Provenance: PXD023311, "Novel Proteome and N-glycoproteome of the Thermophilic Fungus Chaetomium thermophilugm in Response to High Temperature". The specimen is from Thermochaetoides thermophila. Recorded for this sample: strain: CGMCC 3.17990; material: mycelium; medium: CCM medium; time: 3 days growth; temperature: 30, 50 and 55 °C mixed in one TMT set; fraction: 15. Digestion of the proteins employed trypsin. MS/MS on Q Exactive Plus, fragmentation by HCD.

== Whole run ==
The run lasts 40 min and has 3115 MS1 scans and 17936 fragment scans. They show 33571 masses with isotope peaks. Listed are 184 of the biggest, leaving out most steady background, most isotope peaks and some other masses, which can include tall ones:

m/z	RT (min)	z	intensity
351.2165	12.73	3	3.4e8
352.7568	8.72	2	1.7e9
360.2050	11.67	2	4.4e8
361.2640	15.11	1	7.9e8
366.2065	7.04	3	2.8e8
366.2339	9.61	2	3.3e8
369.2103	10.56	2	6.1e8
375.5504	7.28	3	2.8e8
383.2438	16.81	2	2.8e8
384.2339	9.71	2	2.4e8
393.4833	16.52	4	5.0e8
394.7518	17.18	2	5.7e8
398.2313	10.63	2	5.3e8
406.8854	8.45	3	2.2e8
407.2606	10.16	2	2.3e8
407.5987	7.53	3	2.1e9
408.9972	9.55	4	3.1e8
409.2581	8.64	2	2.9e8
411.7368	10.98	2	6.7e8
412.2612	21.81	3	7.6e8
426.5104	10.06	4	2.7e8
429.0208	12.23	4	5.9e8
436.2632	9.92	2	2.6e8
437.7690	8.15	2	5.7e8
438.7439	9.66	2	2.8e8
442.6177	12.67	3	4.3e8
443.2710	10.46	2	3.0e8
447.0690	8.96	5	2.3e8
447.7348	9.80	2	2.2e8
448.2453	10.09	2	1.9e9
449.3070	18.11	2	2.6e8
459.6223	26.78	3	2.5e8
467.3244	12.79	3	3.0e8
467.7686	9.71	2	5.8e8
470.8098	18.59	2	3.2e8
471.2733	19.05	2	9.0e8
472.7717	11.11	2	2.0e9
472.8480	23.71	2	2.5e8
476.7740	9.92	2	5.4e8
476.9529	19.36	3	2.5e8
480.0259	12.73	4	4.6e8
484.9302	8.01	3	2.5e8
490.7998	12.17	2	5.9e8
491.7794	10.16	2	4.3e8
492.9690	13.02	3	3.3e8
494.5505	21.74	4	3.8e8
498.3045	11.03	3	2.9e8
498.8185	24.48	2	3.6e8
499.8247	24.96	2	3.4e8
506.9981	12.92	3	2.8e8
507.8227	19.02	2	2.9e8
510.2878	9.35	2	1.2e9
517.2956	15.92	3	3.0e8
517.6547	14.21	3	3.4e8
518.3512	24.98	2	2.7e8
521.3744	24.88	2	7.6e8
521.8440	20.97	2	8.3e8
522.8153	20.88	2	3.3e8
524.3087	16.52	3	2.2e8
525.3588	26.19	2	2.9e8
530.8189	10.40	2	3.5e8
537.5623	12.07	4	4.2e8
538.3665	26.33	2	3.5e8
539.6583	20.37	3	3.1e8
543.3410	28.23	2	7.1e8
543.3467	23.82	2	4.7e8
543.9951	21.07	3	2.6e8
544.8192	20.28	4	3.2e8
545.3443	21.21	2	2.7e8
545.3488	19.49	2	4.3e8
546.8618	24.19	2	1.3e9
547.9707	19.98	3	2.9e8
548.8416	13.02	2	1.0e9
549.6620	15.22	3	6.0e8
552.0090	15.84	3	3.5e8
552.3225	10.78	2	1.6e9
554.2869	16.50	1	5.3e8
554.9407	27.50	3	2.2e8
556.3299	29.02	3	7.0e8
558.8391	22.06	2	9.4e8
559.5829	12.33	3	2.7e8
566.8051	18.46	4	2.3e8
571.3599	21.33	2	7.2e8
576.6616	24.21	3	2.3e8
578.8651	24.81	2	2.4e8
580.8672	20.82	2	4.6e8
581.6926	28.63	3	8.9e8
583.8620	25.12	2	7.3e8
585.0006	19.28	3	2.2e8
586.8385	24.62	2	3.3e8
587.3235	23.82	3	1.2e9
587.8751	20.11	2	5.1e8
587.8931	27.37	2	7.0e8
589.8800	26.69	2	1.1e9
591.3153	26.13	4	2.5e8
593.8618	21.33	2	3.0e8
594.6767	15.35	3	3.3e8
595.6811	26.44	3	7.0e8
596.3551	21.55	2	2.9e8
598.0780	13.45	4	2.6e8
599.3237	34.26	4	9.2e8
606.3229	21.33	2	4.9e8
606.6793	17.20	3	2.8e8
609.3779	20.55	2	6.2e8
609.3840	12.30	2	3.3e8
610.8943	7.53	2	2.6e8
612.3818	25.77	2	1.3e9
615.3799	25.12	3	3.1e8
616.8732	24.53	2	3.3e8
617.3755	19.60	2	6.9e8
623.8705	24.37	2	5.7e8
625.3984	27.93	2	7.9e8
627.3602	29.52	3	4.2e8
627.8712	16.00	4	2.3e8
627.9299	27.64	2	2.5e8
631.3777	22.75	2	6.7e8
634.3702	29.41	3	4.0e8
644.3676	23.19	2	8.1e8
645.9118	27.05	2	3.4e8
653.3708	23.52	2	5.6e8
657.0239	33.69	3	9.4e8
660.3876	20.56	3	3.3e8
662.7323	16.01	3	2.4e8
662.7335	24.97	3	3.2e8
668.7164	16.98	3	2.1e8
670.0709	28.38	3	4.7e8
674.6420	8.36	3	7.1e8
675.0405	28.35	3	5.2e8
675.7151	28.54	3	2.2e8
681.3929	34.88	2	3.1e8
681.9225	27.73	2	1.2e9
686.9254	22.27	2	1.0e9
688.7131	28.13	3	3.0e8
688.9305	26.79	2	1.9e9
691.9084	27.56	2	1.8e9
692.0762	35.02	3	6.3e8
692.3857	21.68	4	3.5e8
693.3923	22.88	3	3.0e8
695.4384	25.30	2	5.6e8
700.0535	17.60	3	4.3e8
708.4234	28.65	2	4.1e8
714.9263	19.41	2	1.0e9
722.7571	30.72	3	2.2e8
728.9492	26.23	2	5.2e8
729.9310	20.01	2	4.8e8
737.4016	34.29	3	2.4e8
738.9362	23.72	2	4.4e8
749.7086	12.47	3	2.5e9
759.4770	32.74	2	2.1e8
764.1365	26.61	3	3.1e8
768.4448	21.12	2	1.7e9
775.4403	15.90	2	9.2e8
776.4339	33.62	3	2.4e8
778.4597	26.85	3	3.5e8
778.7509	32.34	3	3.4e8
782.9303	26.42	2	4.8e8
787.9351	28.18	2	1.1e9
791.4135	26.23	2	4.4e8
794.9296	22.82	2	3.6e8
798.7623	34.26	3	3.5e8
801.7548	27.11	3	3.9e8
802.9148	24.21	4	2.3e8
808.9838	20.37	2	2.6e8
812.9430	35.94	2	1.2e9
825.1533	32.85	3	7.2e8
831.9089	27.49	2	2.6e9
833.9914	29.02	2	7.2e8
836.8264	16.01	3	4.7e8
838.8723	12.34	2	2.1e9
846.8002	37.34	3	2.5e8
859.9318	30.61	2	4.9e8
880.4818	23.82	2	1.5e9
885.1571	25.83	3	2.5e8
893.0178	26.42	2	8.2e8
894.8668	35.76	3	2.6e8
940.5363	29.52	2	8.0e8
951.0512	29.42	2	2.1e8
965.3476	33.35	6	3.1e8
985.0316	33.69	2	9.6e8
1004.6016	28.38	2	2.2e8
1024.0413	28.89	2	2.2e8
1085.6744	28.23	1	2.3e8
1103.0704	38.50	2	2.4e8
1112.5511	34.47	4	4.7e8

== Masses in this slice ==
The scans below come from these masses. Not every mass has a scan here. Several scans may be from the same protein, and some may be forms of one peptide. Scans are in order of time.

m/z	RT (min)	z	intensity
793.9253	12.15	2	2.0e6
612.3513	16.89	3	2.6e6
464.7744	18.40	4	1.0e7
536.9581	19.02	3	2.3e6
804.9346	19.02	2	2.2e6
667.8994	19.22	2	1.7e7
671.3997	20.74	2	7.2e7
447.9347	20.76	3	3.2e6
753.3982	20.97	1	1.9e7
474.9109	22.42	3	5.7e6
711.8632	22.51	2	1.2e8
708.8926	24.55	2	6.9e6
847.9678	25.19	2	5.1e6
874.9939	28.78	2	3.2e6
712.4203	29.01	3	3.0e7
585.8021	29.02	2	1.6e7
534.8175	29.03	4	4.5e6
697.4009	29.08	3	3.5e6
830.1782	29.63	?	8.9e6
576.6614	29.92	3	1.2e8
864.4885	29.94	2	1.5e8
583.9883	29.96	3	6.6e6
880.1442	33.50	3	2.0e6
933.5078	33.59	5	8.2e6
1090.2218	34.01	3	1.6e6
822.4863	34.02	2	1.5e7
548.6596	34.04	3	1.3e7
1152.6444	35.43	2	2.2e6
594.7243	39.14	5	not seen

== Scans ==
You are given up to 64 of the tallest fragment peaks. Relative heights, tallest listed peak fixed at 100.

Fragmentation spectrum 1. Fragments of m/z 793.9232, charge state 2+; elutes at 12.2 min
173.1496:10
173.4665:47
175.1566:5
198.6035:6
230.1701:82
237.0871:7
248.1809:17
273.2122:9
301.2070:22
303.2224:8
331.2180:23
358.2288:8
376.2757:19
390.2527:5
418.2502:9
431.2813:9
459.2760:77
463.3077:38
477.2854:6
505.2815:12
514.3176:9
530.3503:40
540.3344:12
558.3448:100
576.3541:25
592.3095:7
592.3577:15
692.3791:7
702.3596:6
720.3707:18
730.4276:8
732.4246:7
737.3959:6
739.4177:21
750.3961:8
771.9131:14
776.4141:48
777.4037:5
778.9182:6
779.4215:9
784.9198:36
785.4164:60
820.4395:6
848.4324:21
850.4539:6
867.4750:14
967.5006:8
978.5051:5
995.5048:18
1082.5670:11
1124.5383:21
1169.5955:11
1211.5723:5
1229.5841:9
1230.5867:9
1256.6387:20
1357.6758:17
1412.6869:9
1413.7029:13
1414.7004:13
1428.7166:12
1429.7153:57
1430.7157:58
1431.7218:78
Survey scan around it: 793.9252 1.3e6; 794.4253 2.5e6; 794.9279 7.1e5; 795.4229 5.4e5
Assigned peaks: cleaved tag 230.1701, prec-NH3 2+ 785.4164, y2 463.3077, prec-H2O 2+ 784.9198, b1 331.2180, y4 739.4177, b6 848.4324, b8 1124.5383, y9 1256.6387, y1 376.2757, b5 720.3707, b7 995.5048, y5 867.4750, b3 505.2815, y8 1169.5955, y7 1082.5670, b2 418.2502, a7 967.5006, a1 303.2224, a5 692.3791, b4 592.3095, a3 477.2854, y5-NH3 850.4539, a6 820.4395, b5-H2O 702.3596, y6-NH3 978.5051, a2 390.2527, b9 1211.5723
Top hit: (tmt)-TSSSQQFESK(tmt)
Estimated confidence: 99%

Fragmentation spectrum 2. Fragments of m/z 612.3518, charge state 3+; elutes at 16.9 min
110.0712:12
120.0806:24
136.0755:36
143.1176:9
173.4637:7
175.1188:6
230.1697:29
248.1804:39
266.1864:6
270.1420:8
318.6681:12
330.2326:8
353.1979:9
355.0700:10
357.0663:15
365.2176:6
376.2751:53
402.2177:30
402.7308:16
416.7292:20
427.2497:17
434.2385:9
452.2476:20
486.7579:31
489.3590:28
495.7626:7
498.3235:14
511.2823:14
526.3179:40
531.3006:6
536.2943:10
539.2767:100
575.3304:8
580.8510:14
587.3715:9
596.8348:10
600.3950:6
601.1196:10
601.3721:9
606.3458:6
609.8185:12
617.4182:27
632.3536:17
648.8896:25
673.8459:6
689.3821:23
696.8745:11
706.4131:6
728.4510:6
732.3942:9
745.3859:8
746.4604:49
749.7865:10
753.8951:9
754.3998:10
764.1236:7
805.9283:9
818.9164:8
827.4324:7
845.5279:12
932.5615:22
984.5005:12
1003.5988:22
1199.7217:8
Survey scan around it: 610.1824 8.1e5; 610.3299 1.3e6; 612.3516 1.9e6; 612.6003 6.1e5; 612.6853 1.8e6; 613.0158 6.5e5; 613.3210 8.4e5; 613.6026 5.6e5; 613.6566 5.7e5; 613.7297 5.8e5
Assigned peaks: b3 539.2767, y1 376.2751, y4 746.4604, b8-H2O 2+ 486.7579, b2 402.2177, cleaved tag 230.1697, y2 489.3590, y3 617.4182, y10 2+ 648.8896, y6 932.5615, y7 1003.5988, b6 2+ 416.7292, b7 2+ 452.2476, a3 511.2823, b4 2+ 318.6681, b10 2+ 609.8185, y5 845.5279, Imm-H 110.0712, b9-H2O 2+ 536.2943, b3 2+ 270.1420, y9 1199.7217, b8 2+ 495.7626, b11 2+ 673.8459, prec-H2O 3+ 606.3458, y3-NH3 600.3950, y4-NH3 2+ 365.2176, y4-H2O 728.4510
Top hit: (tmt)-GDHPPVASVEQLK(tmt)
Estimated confidence: 99%

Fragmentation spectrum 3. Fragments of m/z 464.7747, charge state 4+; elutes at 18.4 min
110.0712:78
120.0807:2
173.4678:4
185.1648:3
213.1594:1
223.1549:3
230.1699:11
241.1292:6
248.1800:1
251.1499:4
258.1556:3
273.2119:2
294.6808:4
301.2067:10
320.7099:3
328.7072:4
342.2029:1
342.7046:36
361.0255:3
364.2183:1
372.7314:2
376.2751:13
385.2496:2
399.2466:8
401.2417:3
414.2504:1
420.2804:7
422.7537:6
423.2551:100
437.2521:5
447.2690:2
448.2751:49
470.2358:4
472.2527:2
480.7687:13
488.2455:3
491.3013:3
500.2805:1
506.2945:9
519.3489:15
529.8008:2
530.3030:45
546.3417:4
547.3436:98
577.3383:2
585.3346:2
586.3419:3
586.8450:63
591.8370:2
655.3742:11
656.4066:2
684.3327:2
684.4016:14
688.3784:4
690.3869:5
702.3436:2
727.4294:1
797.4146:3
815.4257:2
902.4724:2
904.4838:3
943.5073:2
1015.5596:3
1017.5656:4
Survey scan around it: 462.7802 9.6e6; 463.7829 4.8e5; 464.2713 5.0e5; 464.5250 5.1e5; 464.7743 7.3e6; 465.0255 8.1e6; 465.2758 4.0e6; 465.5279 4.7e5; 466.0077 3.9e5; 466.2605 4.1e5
Assigned peaks: y5 2+ 423.2551, b3 547.3436, Imm-H 110.0712, y8 2+ 586.8450, b2 448.2751, y7 2+ 530.3030, b4 2+ 342.7046, a3 519.3489, b4 684.4016, y6 2+ 480.7687, y1 376.2751, y9 2+ 655.3742, cleaved tag 230.1699, b1 301.2067, b7 2+ 506.2945, b5 2+ 399.2466, a2 420.2804, y9 3+ 437.2521, int DTRP 470.2358, y3 2+ 294.6808, int HL 251.1499, int HL-CO 223.1549, y2 491.3013, int LV-CO 185.1648, int TR 258.1556, Imm-F 120.0807, y6-NH3 2+ 472.2527, a1 273.2119, a4 656.4066, y6-NH3 943.5073, y4 2+ 372.7314, y4-NH3 727.4294, y5-H2O 2+ 414.2504, y4-NH3 2+ 364.2183, int LV 213.1594
Top hit: (tmt)-AFVHLVDTRPDK(tmt)
Estimated confidence: 99%

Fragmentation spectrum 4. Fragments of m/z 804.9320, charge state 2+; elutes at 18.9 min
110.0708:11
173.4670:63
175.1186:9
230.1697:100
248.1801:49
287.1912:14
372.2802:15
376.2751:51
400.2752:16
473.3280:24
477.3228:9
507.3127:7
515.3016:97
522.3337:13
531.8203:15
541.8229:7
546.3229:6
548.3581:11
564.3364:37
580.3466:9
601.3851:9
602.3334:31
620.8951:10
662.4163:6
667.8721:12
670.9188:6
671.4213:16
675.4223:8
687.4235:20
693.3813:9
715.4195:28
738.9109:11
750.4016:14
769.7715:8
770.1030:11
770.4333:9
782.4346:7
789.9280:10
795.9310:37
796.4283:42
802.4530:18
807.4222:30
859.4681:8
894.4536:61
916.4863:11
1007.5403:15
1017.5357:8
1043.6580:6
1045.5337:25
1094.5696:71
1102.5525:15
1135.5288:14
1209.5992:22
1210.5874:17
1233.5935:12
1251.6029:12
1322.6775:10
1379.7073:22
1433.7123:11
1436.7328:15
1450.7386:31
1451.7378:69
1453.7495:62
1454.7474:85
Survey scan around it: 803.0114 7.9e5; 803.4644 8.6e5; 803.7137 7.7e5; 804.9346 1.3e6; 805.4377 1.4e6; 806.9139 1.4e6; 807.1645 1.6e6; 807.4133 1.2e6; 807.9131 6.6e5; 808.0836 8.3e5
Assigned peaks: cleaved tag 230.1697, b3 515.3016, y9 1094.5696, y7 894.4536, y1 376.2751, prec-NH3 2+ 796.4283, y3 564.3364, prec-H2O 2+ 795.9310, b4 602.3334, y6 807.4222, b5 715.4195, b9 1045.5337, y10 1209.5992, a5 687.4235, b6 802.4530, b2 400.2752, y8 1007.5403, b10 1102.5525, a2 372.2802, y5 750.4016, b1 287.1912, b11 1233.5935, b8 916.4863, y11 1322.6775, y4 693.3813, b7 859.4681, a9 1017.5357, y2 507.3127, y3-H2O 546.3229
Top hit: (tmt)-GIDSISGGEGMK(tmt)
Estimated confidence: 99%

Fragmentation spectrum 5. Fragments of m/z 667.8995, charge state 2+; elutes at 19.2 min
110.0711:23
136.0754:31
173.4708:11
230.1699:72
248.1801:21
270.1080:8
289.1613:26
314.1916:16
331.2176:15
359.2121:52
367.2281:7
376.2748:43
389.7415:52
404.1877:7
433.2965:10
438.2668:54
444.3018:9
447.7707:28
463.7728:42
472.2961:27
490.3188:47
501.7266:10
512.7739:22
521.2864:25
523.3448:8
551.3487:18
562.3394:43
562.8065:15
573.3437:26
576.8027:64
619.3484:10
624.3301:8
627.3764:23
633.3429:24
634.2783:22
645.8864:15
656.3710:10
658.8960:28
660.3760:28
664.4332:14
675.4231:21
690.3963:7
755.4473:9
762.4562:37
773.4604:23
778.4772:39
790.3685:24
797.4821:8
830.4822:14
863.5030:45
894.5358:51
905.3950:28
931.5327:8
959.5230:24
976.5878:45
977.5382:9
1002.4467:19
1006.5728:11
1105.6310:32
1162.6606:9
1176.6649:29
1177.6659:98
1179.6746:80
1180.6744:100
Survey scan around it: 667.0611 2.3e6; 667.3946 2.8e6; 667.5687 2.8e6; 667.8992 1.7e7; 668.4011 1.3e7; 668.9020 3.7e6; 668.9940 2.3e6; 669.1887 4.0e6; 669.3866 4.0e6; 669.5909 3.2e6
Assigned peaks: cleaved tag 230.1699, b1 359.2121, y6 863.5030, y7 976.5878, y1 376.2748, y3 562.3394, y5 762.4562, prec-H2O 2+ 658.8960, b4 660.3760, b2 472.2961, b3 573.3437, b7 959.5230, b5 773.4604, y4 675.4231, a1 331.2176, b6 830.4822, b5-H2O 755.4473, a2 444.3018, a7 931.5327
Top hit: (tmt)-ELTSLGEK(tmt)
Estimated confidence: 99%
Probable second peptide in the scan: (tmt)-AHLLNPMVPGLHGGK(tmt) (3+, m/z 667.06): y2 433.2965, b2 438.2668, y3 490.3188, b3 551.3487, y4 627.3764, b4 664.4332, b5 778.4772, y6 797.4821, y7 894.5358, b7 1006.5728, b8 1105.6310

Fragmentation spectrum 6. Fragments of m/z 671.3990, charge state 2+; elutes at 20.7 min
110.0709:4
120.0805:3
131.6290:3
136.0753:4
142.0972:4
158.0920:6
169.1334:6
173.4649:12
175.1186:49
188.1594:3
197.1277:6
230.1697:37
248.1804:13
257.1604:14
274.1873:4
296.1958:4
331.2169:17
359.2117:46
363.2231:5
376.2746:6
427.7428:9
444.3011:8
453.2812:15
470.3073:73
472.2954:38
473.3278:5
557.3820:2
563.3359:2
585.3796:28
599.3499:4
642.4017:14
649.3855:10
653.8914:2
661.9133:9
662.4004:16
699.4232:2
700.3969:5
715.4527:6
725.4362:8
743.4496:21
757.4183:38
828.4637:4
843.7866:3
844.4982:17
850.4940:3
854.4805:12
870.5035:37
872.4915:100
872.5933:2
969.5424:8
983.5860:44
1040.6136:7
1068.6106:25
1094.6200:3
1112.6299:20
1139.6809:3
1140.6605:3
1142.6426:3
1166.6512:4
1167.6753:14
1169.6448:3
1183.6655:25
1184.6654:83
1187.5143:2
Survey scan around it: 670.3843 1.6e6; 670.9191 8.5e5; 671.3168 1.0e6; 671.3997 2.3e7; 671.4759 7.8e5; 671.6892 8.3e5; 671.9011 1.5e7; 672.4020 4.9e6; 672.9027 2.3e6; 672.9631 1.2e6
Assigned peaks: b6 872.4915, y4 470.3073, y1 175.1186, b1 359.2117, y9 983.5860, b2 472.2954, y7 757.4183, cleaved tag 230.1697, y8 870.5035, b3 585.3796, b8 1068.6106, b5 743.4496, a6 844.4982, a1 331.2169, prec-H2O 2+ 662.4004, y4-NH3 453.2812, b4 642.4017, y2-NH3 257.1604, b9 1167.6753, b6-H2O 854.4805, b7 969.5424, a2 444.3011, b5-H2O 725.4362, a8 1040.6136, int PV 197.1277, int PV-CO 169.1334, a5 715.4527, y1-NH3 158.0920, y6 700.3969, y5 599.3499, int PVV 296.1958, y2 274.1873, a9 1139.6809, a3 557.3820
Top hit: (tmt)-ELLGTEPVVR
Estimated confidence: 99%

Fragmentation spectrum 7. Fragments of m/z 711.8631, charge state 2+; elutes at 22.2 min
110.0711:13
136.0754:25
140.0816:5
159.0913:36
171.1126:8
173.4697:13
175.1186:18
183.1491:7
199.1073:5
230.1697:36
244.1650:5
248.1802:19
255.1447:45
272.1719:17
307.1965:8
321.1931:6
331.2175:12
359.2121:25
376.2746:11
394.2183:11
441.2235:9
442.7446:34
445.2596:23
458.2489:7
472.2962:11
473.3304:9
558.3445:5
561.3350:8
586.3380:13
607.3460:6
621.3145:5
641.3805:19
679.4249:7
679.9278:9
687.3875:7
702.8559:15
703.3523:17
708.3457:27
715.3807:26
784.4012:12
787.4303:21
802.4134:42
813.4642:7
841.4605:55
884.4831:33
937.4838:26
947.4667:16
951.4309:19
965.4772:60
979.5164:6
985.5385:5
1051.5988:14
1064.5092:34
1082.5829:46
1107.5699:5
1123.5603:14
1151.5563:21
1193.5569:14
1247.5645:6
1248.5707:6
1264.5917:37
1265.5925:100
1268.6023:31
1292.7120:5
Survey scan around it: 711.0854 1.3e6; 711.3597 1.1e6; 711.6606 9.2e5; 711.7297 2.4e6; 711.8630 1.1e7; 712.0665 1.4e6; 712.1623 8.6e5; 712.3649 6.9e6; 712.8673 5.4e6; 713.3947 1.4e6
Assigned peaks: b6 965.4772, y2-NH3 255.1447, b5 802.4134, Imm-W 159.0913, cleaved tag 230.1697, y8 1064.5092, y5 708.3457, b4 715.3807, a6 937.4838, b1 359.2121, Imm-Y 136.0754, b7 1151.5563, y7 951.4309, y1 175.1186, y2 272.1719, prec-NH3 2+ 703.3523, b6-H2O 947.4667, prec-H2O 2+ 702.8559, a7 1123.5603, b3 586.3380, b5-H2O 784.4012, a1 331.2175, b2 472.2962, y3-NH3 441.2235, y3 458.2489, a4 687.3875, y4 621.3145, a3 558.3445
Top hit: (tmt)-ELNESYWPR
Estimated confidence: 99%
Probable second peptide in the scan: (tmt)-SQPVAEPLPTPPESSVLR (3+, m/z 711.73): b2 445.2596, y5 561.3350, b4 641.3805, y7 787.4303, b6 841.4605, y8 884.4831, b8 1051.5988, y10 1082.5829, y12 1292.7120

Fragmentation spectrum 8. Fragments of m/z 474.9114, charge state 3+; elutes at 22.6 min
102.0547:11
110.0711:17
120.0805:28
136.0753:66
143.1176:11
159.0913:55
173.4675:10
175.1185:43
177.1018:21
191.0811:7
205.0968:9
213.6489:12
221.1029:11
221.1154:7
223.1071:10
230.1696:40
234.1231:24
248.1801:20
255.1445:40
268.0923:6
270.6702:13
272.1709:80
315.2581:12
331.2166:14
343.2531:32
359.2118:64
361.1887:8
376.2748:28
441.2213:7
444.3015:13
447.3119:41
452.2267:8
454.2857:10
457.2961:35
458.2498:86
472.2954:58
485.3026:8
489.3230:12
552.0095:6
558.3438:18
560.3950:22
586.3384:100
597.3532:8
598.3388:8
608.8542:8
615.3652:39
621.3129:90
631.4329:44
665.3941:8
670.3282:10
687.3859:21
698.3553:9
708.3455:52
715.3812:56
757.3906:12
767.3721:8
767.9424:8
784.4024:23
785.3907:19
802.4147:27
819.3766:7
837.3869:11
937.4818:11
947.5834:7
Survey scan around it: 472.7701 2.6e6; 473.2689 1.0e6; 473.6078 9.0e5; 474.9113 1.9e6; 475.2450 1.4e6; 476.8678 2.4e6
The same neutral mass as scan 7, in a different charge state and at about the same time. The peaks in common include that scan's b3, b4, b5, y1, y2, y3, y4 and y5.
Assigned peaks: b3 586.3384, y4 621.3129, y3 458.2498, y2 272.1709, Imm-Y 136.0753, b1 359.2118, b2 472.2954, b4 715.3812, Imm-W 159.0913, y5 708.3455, y1 175.1185, cleaved tag 230.1696, y2-NH3 255.1445, b5 802.4147, b5-H2O 784.4024, a4 687.3859, b5-NH3 785.3907, a3 558.3438, a1 331.2166, a2 444.3015, y6 837.3869, Imm-E 102.0547, b2-H2O 454.2857, b4-NH3 698.3553, y6-H2O 819.3766, y3-NH3 2+ 221.1154, y3-NH3 441.2213
Top hit: (tmt)-ELNESYWPR
Estimated confidence: 99%

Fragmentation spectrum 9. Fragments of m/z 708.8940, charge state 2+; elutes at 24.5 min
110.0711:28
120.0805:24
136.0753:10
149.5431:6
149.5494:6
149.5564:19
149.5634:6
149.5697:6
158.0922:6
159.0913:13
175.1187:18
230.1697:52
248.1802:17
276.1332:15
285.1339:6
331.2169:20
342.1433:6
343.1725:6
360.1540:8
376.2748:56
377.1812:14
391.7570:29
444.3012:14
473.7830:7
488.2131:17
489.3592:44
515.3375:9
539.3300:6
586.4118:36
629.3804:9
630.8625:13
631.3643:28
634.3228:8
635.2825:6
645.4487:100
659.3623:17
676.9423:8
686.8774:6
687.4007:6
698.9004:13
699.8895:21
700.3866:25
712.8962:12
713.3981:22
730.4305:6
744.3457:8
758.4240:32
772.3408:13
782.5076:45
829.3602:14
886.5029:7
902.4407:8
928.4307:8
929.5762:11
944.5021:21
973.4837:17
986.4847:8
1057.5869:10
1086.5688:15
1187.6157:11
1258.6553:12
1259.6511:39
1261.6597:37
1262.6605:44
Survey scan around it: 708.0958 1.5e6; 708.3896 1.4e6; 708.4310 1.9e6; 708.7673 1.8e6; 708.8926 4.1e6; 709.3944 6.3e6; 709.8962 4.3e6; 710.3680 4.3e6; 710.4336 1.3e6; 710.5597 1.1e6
Assigned peaks: cleaved tag 230.1697, b5 758.4240, prec-H2O 2+ M+1 700.3866, prec-H2O 2+ 699.8895, b6 944.5021, b1 331.2169, y1 175.1187, y8 973.4837, y5 659.3623, y9 1086.5688, b2 444.3012, Imm-W 159.0913, b7 1057.5869, b4 629.3804, b3 515.3375, y7 902.4407, a5 730.4305, y3-NH3 343.1725, y1-NH3 158.0922
Top hit: (tmt)-TIANEWLQGR
Estimated confidence: 99%

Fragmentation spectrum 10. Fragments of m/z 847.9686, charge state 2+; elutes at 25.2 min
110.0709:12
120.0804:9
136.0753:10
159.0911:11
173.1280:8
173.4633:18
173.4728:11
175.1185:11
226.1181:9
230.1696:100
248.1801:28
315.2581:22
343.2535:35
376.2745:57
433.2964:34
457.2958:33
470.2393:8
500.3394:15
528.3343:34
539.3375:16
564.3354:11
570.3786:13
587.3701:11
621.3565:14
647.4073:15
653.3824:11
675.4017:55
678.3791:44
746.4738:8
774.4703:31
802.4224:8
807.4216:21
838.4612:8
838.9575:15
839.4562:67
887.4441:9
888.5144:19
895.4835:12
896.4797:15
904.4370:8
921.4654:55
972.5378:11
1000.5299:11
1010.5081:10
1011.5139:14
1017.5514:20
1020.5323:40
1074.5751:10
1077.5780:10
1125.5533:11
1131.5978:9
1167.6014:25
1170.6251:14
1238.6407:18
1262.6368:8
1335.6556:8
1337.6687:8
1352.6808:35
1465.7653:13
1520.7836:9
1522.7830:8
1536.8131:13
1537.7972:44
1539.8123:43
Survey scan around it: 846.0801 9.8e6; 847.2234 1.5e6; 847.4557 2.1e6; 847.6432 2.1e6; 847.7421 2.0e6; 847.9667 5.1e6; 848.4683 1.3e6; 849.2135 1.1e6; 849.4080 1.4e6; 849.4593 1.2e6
Assigned peaks: cleaved tag 230.1696, prec-NH3 2+ 839.4562, y1 376.2745, b4 675.4017, y7 921.4654, y5 678.3791, y8 1020.5323, y11 1352.6808, b1 343.2535, b3 528.3343, y2 433.2964, b2 457.2958, b5 774.4703, y9 1167.6014, a1 315.2581, y6 807.4216, b7 1017.5514, b6 888.5144, y10 1238.6407, a3 500.3394, prec-H2O 2+ 838.9575, a4 647.4073, y4 621.3565, y3 564.3354, b7-NH3 1000.5299, b8 1074.5751, b9 1131.5978, Imm-F 120.0804, y11-NH3 1335.6556, b10 1262.6368, y7-NH3 904.4370, a5 746.4738
Top hit: (tmt)-LNAFVNEGGMGK(tmt)
Estimated confidence: 99%

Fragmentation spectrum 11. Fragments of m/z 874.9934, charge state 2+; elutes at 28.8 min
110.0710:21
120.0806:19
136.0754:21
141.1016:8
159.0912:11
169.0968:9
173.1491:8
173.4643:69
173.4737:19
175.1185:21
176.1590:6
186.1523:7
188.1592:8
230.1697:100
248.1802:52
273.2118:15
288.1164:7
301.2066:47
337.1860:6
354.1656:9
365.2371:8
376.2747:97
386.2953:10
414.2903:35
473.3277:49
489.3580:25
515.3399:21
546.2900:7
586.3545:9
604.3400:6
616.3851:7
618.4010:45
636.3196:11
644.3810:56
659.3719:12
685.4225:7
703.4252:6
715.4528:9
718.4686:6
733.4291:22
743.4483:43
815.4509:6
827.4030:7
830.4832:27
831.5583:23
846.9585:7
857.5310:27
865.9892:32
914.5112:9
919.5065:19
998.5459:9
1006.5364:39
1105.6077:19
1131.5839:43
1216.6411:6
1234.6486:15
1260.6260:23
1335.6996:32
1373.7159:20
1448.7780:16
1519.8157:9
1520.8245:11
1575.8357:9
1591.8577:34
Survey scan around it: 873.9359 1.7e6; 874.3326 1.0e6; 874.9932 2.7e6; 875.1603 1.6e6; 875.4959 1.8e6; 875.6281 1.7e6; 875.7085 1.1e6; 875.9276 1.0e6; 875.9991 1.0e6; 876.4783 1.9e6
Assigned peaks: cleaved tag 230.1697, y1 376.2747, b4 644.3810, b1 301.2066, y3 618.4010, b5 743.4483, b8 1131.5839, y6 1006.5364, b2 414.2903, y9 1335.6996, prec-H2O 2+ 865.9892, b6 830.4832, y2 489.3580, b9 1260.6260, y4 733.4291, b3 515.3399, b10 1373.7159, y7 1105.6077, y5 919.5065, y10 1448.7780, a1 273.2118, y8 1234.6486, Imm-W 159.0912, a2 386.2953, a5 715.4528, b7-H2O 998.5459, a4 616.3851, y8-H2O 1216.6411
Top hit: (tmt)-ALTEVSWDEIK(tmt)
Estimated confidence: 99%

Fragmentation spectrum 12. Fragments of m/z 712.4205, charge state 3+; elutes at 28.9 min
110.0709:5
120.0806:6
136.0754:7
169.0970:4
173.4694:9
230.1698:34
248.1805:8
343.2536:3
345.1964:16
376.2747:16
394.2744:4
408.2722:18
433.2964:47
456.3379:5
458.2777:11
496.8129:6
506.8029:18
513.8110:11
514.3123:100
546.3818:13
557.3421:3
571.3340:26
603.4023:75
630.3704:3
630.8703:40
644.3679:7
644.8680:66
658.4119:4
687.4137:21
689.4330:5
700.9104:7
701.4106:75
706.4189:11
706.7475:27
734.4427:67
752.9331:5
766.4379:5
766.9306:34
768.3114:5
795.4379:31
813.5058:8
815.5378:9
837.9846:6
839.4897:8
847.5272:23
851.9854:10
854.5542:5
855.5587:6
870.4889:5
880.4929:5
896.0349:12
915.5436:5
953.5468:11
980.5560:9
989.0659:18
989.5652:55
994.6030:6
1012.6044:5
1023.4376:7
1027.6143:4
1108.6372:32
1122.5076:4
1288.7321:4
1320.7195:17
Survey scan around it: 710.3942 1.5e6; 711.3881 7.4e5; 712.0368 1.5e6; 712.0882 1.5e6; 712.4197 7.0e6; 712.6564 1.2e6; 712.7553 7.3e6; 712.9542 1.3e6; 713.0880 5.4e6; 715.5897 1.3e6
Assigned peaks: b5 2+ 514.3123, b8 2+ 701.4106, y4 603.4023, y5 734.4427, b7 2+ 644.8680, y2 433.2964, cleaved tag 230.1698, b9 2+ 766.9306, y8 1108.6372, b10 2+ 795.4379, prec-NH3 3+ 706.7475, b6 2+ 571.3340, y6 847.5272, b3 2+ 408.2722, y10 1320.7195, b1 345.1964, y1 376.2747, y3 546.3818, y12 2+ 896.0349, prec-H2O 3+ 706.4189, b2 458.2777, b11 2+ 851.9854, b3 815.5378, y11 2+ 839.4897, y7 994.6030, Imm-F 120.0806, b12 2+ 880.4929, b5 1027.6143, b7 1288.7321
Top hit: (tmt)-DIK(tmt)PDNFLMGIGK(tmt)
Estimated confidence: 99%

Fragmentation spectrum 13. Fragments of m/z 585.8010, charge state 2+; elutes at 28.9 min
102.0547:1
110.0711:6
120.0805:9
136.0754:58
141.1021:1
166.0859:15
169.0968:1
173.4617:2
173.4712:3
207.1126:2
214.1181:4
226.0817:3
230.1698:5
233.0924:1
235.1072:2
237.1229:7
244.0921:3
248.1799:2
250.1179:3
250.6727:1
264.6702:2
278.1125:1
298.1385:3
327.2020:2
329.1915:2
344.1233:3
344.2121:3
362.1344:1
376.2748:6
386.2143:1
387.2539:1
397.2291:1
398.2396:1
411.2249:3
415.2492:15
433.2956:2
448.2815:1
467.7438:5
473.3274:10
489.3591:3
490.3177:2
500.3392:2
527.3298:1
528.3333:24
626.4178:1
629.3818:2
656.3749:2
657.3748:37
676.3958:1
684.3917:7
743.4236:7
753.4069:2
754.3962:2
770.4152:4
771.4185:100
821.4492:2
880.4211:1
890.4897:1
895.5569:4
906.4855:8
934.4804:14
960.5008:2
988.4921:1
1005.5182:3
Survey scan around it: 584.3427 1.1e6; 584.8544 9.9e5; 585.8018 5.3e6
Assigned peaks: b5 771.4185, Imm-Y 136.0754, b4 657.3748, b3 528.3333, b2 415.2492, y1 166.0859, b6 934.4804, Imm-F 120.0805, a6 906.4855, y2 237.1229, a5 743.4236, cleaved tag 230.1698, int EN-H2O 226.0817, int NY-CO 250.1179, int EN 244.0921, b7 1005.5182, b1 344.2121, a4 629.3818, int YA-CO 207.1126, b5-NH3 754.3962, int YA 235.1072, b5-H2O 753.4069, a3 500.3392, a2 387.2539, Imm-E 102.0547, b7-NH3 988.4921, int NY 278.1125
Top hit: (tmt)-NALENYAF
Estimated confidence: 99%

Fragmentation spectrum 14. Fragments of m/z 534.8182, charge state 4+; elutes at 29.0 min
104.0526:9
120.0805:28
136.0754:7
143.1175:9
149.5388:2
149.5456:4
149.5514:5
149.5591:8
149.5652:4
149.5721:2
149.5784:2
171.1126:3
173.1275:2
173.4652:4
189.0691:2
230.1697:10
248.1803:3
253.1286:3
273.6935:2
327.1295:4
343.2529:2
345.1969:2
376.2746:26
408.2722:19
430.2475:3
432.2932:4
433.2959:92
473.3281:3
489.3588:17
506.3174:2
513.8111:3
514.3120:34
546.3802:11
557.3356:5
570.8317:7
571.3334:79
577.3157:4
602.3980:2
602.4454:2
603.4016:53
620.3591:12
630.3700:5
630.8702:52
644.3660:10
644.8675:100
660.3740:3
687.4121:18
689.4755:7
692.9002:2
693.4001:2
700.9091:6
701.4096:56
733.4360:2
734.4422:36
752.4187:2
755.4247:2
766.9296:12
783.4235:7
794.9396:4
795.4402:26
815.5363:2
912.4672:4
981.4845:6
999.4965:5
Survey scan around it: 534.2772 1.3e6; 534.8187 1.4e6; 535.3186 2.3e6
Assigned peaks: b7 2+ 644.8675, y2 433.2959, b6 2+ 571.3334, b8 2+ 701.4096, y4 603.4016, y5 734.4422, b5 2+ 514.3120, Imm-F 120.0805, b10 2+ 795.4402, y1 376.2746, b3 2+ 408.2722, b9 2+ 766.9296, y3 546.3802, cleaved tag 230.1697, int GI-CO 143.1175, Imm-M 104.0526, int PDN 327.1295, int GI 171.1126, b1 345.1969, int MG 189.0691, b8-NH3 2+ M+1 693.4001, y3 2+ 273.6935, b3 815.5363, b8-NH3 2+ 692.9002
Top hit: (tmt)-DIK(tmt)PDNFLMGIGK(tmt) as its M+1 isotope
Estimated confidence: 99%

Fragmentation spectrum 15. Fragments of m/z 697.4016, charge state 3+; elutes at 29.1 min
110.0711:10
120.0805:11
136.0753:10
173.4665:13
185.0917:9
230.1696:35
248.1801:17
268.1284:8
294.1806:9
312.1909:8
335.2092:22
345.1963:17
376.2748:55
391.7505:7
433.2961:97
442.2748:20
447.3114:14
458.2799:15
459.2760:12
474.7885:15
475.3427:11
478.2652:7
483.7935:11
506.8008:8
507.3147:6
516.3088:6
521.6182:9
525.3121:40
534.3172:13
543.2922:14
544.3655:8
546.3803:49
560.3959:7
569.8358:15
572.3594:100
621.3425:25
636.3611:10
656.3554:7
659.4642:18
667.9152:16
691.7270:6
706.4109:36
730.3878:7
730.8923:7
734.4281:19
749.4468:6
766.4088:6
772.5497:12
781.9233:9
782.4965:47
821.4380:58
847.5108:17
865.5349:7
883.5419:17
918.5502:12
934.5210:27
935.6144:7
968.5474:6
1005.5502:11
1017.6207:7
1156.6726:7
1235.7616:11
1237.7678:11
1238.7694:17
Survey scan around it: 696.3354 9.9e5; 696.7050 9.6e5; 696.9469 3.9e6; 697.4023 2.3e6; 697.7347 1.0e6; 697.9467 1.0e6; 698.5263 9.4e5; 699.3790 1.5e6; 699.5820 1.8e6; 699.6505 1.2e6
Assigned peaks: b4 572.3594, y2 433.2961, y5 821.4380, y1 376.2748, y3 546.3803, b6 782.4965, y4 706.4109, cleaved tag 230.1696, y6 934.5210, b7 883.5419, y4-NH3 2+ 345.1963, b3 459.2760, y7 1005.5502, int TIP-H2O 294.1806, a4 544.3655, int TIP 312.1909, b10 1156.6726, b7-H2O 865.5349, prec-NH3 3+ 691.7270
Top hit: (tmt)-AGTIPLTTTALDC(cam)IGK(tmt)
Estimated confidence: 99%
Probable second peptide in the scan: (tmt)-LDYVLALK(tmt) (2+, m/z 696.95): b2 458.2799, y3 560.3959, b3 621.3425, y5 772.5497, y6 935.6144, b7 1017.6207

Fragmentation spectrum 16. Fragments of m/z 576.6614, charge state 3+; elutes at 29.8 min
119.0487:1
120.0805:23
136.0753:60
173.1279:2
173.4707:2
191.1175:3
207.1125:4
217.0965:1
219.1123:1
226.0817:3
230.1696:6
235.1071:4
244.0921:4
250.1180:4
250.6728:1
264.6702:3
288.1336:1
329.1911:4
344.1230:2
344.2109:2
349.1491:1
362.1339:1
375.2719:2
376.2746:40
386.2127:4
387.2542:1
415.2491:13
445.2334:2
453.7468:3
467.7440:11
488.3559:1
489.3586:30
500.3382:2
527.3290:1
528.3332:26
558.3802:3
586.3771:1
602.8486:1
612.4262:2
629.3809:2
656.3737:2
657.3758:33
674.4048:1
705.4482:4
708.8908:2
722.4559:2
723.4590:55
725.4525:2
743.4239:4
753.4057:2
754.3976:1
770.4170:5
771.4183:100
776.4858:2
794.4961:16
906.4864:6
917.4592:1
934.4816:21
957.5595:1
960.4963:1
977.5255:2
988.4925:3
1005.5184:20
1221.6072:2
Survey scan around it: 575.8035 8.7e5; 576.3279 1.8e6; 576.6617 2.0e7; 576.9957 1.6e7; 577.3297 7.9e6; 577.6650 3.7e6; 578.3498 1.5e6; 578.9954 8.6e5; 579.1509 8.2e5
Relative to scan 13, this peptide measures about 557.37 Da heavier. Shared peaks include scan 13's b1, b2, b3, b4, b5, b6 and b7. Shifted by that mass: that scan's y1 to 723.4590 (y4 here), y2 to 794.4961 (y5 here).
Assigned peaks: b5 771.4183, Imm-Y 136.0753, y4 723.4590, y1 376.2746, b4 657.3758, y2 489.3586, b3 528.3332, Imm-F 120.0805, b6 934.4816, b7 1005.5184, y5 794.4961, b2 415.2491, cleaved tag 230.1696, a6 906.4864, a5 743.4239, int YA 235.1071, y4-H2O 705.4482, int YA-CO 207.1125, int EN 244.0921, b7-NH3 988.4925, int AF-CO 191.1175, int EN-H2O 226.0817, y3-H2O 558.3802, b1 344.2109, b9-H2O 1221.6072, a7 977.5255, b5-H2O 753.4057, a4 629.3809, a3 500.3382, y5-H2O 776.4858, a2 387.2542, b5-NH3 754.3976, int AF 219.1123, b6-NH3 917.4592, int NYA 349.1491, y6 957.5595
Top hit: (tmt)-NALENYAFSLK(tmt)
Estimated confidence: 99%

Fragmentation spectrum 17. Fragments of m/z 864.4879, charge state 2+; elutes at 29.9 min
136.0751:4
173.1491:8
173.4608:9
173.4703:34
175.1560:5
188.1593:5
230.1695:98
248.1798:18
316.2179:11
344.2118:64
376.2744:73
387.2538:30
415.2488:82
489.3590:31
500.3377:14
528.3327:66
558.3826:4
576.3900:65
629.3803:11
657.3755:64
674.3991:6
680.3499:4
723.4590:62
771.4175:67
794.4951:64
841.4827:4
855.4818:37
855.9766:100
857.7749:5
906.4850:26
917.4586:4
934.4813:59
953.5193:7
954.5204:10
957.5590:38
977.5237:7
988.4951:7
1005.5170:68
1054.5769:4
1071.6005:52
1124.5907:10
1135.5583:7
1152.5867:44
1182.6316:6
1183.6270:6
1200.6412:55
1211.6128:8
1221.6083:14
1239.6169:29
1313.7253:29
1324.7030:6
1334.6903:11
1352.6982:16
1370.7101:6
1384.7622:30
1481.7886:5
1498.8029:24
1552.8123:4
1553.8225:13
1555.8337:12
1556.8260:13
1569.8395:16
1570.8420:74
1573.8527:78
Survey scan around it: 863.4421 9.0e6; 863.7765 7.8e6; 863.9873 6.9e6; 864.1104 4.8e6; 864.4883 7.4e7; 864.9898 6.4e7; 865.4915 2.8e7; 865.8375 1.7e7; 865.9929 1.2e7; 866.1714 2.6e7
Same neutral mass as scan 16, in a different charge state and at about the same time. The peaks in common include scan 16's b5, b6, b7, y1, y2, y4, y5 and y6.
Assigned peaks: prec-NH3 2+ 855.9766, cleaved tag 230.1695, b2 415.2488, y1 376.2744, b7 1005.5170, b5 771.4175, b3 528.3327, y3 576.3900, y5 794.4951, b1 344.2118, b4 657.3755, y4 723.4590, b6 934.4813, y8 1200.6412, y7 1071.6005, b8 1152.5867, y6 957.5590, prec-H2O 2+ 855.4818, y2 489.3590, a2 387.2538, y10 1384.7622, b9 1239.6169, y9 1313.7253, a6 906.4850, b10 1352.6982, a3 500.3377, b9-H2O 1221.6083, a4 629.3803, b10-H2O 1334.6903, a1 316.2179, a8 1124.5907, a7 977.5237, b7-NH3 988.4951, b8-NH3 1135.5583, y8-NH3 1183.6270, a10 1324.7030, y8-H2O 1182.6316, Imm-Y 136.0751, b6-NH3 917.4586, y3-H2O 558.3826, y7-NH3 1054.5769
Top hit: (tmt)-NALENYAFSLK(tmt)
Estimated confidence: 99%

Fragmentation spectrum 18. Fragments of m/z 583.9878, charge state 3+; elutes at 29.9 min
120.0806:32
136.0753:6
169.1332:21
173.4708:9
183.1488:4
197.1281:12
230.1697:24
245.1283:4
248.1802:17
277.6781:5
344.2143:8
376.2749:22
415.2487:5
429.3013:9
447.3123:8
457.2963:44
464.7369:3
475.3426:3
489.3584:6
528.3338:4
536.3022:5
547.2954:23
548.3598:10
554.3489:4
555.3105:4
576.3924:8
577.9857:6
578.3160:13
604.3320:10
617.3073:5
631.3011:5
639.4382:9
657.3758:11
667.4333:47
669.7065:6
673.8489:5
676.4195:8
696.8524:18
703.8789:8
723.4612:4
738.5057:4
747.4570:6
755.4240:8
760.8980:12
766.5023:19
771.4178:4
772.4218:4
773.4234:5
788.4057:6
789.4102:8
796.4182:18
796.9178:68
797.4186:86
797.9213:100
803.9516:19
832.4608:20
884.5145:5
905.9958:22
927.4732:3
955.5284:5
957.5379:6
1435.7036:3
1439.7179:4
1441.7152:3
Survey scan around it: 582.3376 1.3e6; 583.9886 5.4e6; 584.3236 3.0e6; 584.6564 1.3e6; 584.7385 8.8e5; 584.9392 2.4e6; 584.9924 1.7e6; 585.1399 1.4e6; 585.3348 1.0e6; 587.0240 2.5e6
Assigned peaks: none made
Top hit: no confident match

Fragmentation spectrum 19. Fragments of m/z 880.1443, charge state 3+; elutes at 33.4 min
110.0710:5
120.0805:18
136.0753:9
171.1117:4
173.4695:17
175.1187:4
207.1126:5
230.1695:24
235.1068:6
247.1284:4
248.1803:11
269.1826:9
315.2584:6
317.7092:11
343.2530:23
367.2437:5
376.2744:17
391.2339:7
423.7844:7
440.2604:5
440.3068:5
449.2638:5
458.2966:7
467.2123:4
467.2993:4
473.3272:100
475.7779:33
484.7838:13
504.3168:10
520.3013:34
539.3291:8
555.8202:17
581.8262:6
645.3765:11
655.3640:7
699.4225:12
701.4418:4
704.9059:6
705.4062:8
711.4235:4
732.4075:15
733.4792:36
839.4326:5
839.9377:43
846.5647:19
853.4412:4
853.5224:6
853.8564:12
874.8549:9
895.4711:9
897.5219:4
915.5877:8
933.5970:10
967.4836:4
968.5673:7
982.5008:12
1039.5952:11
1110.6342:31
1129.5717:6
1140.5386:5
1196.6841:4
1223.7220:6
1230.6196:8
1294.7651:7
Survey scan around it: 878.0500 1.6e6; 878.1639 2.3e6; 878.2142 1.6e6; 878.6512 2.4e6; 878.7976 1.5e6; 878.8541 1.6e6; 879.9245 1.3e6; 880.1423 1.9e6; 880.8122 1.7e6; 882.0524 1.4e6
Assigned peaks: y2 473.3272, b5 733.4792, cleaved tag 230.1695, b1 343.2530, b6 846.5647, Imm-F 120.0805, y1 376.2744, y5 732.4075, y7 982.5008, y4 645.3765, b7 933.5970, int PPPVL 504.3168, Imm-Y 136.0753, y6 895.4711, b7-H2O 915.5877, y9 1230.6196, int PPPV 391.2339, a1 315.2584, y8 1129.5717, int SF 235.1068, int SF-CO 207.1126, b2 440.3068
Top hit: (tmt)-LPPPVLSFDNVTFSYSGDPK(tmt)
Estimated confidence: 99%

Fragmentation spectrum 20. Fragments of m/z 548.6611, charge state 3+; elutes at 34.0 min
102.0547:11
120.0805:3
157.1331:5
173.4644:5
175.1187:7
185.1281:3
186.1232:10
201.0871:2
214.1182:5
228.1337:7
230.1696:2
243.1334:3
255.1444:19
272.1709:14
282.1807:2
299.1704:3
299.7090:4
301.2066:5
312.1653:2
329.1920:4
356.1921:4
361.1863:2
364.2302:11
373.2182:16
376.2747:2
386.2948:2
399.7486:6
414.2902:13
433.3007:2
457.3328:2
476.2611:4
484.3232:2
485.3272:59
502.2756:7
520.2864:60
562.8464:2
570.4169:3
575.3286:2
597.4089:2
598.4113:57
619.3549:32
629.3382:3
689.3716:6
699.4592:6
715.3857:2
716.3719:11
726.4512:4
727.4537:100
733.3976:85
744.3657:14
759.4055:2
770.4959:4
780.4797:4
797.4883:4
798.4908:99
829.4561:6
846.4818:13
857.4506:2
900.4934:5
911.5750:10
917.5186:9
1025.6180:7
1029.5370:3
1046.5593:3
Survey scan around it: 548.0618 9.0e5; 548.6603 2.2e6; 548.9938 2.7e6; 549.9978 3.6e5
Assigned peaks: b5 727.4537, b6 798.4908, y6 733.3976, y4 520.2864, b3 485.3272, b4 598.4113, y5 619.3549, y2-NH3 255.1444, y3 373.2182, y2 272.1709, y7 846.4818, b2 414.2902, Imm-E 102.0547, y6-NH3 716.3719, b7 911.5750, int NV-CO 186.1232, y8 917.5186, y4-H2O 502.2756, y1 175.1187, int IN 228.1337, b8 1025.6180, a5 699.4592, y7-NH3 829.4561, int LA-CO 157.1331, int NV 214.1182, b1 301.2066, y8-NH3 900.4934, a6 770.4959, b6-H2O 780.4797, y3-NH3 356.1921, Imm-F 120.0805, y9-NH3 1029.5370, int LE 243.1334, int AIN 299.1704, y9 1046.5593, a4 570.4169, int LA 185.1281, int NVF 361.1863, cleaved tag 230.1696, y6-H2O 715.3857, a3 457.3328, a2 386.2948, int EA 201.0871
Top hit: (tmt)-ALALEAINVFTPR
Estimated confidence: 99%

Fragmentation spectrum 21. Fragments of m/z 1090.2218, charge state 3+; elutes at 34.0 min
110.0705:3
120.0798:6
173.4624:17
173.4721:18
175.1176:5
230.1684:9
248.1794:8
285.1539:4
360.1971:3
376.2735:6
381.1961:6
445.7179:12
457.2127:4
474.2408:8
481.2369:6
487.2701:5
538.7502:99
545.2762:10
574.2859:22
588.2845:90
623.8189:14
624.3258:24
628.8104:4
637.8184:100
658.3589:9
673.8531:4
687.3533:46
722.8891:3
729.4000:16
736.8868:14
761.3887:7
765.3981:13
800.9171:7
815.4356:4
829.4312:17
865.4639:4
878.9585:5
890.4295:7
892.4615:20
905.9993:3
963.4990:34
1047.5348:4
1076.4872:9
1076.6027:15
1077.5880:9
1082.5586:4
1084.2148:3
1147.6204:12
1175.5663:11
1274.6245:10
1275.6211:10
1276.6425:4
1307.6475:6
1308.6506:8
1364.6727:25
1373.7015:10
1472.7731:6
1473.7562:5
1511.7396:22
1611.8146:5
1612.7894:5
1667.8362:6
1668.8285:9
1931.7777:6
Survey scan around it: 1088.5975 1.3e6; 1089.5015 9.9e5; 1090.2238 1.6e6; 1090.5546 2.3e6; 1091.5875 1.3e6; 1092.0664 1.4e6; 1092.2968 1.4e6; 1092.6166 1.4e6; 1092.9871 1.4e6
Assigned peaks: b9 2+ 637.8184, b7 2+ 538.7502, b8 2+ 588.2845, b10 2+ 687.3533, y9 963.4990, y13 1364.6727, b3 624.3258, y14 1511.7396, y8 892.4615, b14 2+ 829.4312, y7 729.4000, b11 2+ 736.8868, b12 2+ 765.3981, b5 2+ 445.7179, y11 1147.6204, b8 1175.5663, y5 545.2762, b10 1373.7015, b9 M+1 1275.6211, b9 1274.6245, cleaved tag 230.1684, y16 M+1 1668.8285, y6 658.3589, b7 1076.4872, y4 474.2408, y12 M+1 1308.6506, b13 2+ 800.9171, b5 890.4295, b4 761.3887, b4 2+ 381.1961, y12 1307.6475, b6 2+ 481.2369, b11 1472.7731, y16 1667.8362, Imm-F 120.0798, b15 2+ 878.9585, y1 175.1176, b2 487.2701, int VGAG 285.1539, b9-H2O 2+ 628.8104, y4-NH3 457.2127, prec-NH3 3+ 1084.2148, Imm-H 110.0705, y3 360.1971
Top hit: (tmt)-EQHHEADVVVVGAGVFGC(cam)AIAYALANQGR as its M+1 isotope
Estimated confidence: 99%

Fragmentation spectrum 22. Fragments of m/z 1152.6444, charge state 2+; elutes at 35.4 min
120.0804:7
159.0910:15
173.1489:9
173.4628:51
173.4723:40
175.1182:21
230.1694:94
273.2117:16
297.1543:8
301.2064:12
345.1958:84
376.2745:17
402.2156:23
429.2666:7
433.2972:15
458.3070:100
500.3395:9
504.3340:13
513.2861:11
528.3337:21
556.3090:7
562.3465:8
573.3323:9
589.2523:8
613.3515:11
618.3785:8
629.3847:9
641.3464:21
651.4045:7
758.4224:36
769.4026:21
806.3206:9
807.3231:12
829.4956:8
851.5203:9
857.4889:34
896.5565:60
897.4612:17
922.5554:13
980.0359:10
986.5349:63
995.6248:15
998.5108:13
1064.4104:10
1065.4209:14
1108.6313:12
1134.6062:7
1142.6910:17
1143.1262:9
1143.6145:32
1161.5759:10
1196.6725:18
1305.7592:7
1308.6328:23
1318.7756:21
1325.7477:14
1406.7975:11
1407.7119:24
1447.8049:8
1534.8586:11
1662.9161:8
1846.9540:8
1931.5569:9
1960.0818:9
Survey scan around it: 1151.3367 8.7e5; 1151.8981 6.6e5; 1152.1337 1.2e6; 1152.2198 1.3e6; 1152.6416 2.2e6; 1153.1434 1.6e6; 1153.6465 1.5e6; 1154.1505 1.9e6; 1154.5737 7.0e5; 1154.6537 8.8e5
Assigned peaks: y4 458.3070, cleaved tag 230.1694, b1 345.1958, y8 896.5565, prec-NH3 2+ 1143.6145, b10 1407.7119, b9 1308.6328, b4 641.3464, y1 175.1182, b5 769.4026, b6 897.4612, y10 1142.6910, y9 995.6248, b7 998.5108, y13 1534.8586, b3 513.2861, y12 1406.7975, a4 613.3515, b8 1161.5759, y17 2+ 980.0359, prec-H2O 2+ 1143.1262, y5 573.3323, y14 1662.9161, int PAQ 297.1543, Imm-F 120.0804, y5-NH3 556.3090, y11 1305.7592
Top hit: (tmt)-DPAQQQTYFVPLLDGILR as its M+1 isotope
Estimated confidence: 90%

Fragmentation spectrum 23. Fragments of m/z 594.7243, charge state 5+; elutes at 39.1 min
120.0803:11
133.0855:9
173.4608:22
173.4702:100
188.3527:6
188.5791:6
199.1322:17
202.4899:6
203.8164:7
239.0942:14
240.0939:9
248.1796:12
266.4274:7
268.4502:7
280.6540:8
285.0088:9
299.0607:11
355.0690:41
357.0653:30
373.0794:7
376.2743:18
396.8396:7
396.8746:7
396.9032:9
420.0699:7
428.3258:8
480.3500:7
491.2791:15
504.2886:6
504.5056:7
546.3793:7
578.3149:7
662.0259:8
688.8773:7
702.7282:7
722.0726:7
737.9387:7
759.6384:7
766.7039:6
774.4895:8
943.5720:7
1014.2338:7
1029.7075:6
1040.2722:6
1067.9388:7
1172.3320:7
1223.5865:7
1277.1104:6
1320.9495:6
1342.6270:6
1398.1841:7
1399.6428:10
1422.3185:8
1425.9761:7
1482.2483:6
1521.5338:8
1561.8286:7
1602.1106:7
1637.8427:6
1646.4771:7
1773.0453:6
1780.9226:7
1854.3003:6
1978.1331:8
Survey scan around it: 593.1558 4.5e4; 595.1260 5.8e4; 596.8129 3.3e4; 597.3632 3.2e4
Assigned peaks: none made
Top hit: none found

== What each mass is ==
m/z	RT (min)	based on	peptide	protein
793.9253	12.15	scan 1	(tmt)-TSSSQQFESK(tmt)	Protein EFR3 (G0RZZ6)
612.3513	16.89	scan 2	(tmt)-GDHPPVASVEQLK(tmt)	Protein EFR3 (G0RZZ6)
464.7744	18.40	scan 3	(tmt)-AFVHLVDTRPDK(tmt)	Importin N-terminal domain-containing protein (G0SGZ5)
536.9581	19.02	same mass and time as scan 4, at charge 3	(tmt)-GIDSISGGEGMK(tmt)	Protein EFR3 (G0RZZ6)
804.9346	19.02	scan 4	(tmt)-GIDSISGGEGMK(tmt)	Protein EFR3 (G0RZZ6)
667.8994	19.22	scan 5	(tmt)-ELTSLGEK(tmt)	NDC1
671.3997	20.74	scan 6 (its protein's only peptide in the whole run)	(tmt)-ELLGTEPVVR	Squalene monooxygenase (G0S5A1) (rests on one peptide)
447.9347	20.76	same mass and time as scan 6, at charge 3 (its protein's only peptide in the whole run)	(tmt)-ELLGTEPVVR	Squalene monooxygenase (G0S5A1) (rests on one peptide)
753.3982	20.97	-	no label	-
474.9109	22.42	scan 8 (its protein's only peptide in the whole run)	(tmt)-ELNESYWPR	Putative Co-chaperone protein (G0RY65) (rests on one peptide)
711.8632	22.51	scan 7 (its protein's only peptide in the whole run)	(tmt)-ELNESYWPR	Putative Co-chaperone protein (G0RY65) (rests on one peptide)
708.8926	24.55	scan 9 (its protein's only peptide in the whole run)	(tmt)-TIANEWLQGR	Pre-rRNA processing protein (G0S044) (rests on one peptide)
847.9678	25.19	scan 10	(tmt)-LNAFVNEGGMGK(tmt)	NDC1
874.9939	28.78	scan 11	(tmt)-ALTEVSWDEIK(tmt)	SEC7 domain-containing protein (G0S4X5)
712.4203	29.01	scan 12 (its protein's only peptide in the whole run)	(tmt)-DIK(tmt)PDNFLMGIGK(tmt)	non-specific serine/threonine protein kinase (G0RZX2) (rests on one peptide)
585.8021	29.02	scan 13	(tmt)-NALENYAF	Endoplasmic reticulum chaperone BiP (G0S916)
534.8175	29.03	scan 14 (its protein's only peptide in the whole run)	(tmt)-DIK(tmt)PDNFLMGIGK(tmt) as its M+1 isotope	non-specific serine/threonine protein kinase (G0RZX2) (rests on one peptide)
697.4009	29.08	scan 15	(tmt)-AGTIPLTTTALDC(cam)IGK(tmt)	SEC7 domain-containing protein (G0S4X5)
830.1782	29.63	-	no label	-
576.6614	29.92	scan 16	(tmt)-NALENYAFSLK(tmt)	Endoplasmic reticulum chaperone BiP (G0S916)
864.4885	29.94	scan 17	(tmt)-NALENYAFSLK(tmt)	Endoplasmic reticulum chaperone BiP (G0S916)
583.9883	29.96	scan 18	no label	-
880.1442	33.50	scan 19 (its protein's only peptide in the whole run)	(tmt)-LPPPVLSFDNVTFSYSGDPK(tmt)	Putative ABC transporter protein (G0SH54) (rests on one peptide)
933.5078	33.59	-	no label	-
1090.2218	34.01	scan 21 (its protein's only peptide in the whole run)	(tmt)-EQHHEADVVVVGAGVFGC(cam)AIAYALANQGR as its M+1 isotope	Squalene monooxygenase (G0S5A1) (rests on one peptide)
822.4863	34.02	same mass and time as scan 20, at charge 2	(tmt)-ALALEAINVFTPR	Importin N-terminal domain-containing protein (G0SGZ5)
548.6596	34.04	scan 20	(tmt)-ALALEAINVFTPR	Importin N-terminal domain-containing protein (G0SGZ5)
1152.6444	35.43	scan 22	(tmt)-DPAQQQTYFVPLLDGILR as its M+1 isotope	Importin N-terminal domain-containing protein (G0SGZ5)
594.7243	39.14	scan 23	no label	-

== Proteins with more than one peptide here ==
- Scans 1, 2 and 4: 3 peptides of Protein EFR3 (CTHT_0008180, G0RZZ6, Chaetomium thermophilum). These scans cover residues 428-437, 968-980 and 1196-1207 of its 1221 residues.
- Scans 3, 20 and 22: 3 peptides of Importin N-terminal domain-containing protein (CTHT_0068110, G0SGZ5, Chaetomium thermophilum). These scans cover residues 205-217, 251-262 and 503-520 of its 938 residues.
- Scans 5 and 10: 2 peptides of Nucleoporin NDC1 (NDC1, G0S235, Chaetomium thermophilum). These scans cover residues 552-571 of its 646 residues.
- Scans 6 and 21: 2 peptides of Squalene monooxygenase (CTHT_0032780, G0S5A1, Chaetomium thermophilum). These scans cover residues 19-47 and 211-220 of its 499 residues.
- Scans 11 and 15: 2 peptides of SEC7 domain-containing protein (CTHT_0032010, G0S4X5, Chaetomium thermophilum). These scans cover residues 58-73 and 1093-1103 of its 1861 residues.
- Scans 13, 16 and 17: 2 peptides of Endoplasmic reticulum chaperone BiP (CTHT_0044200, G0S916, Chaetomium thermophilum). These scans cover residues 573-583 of its 664 residues.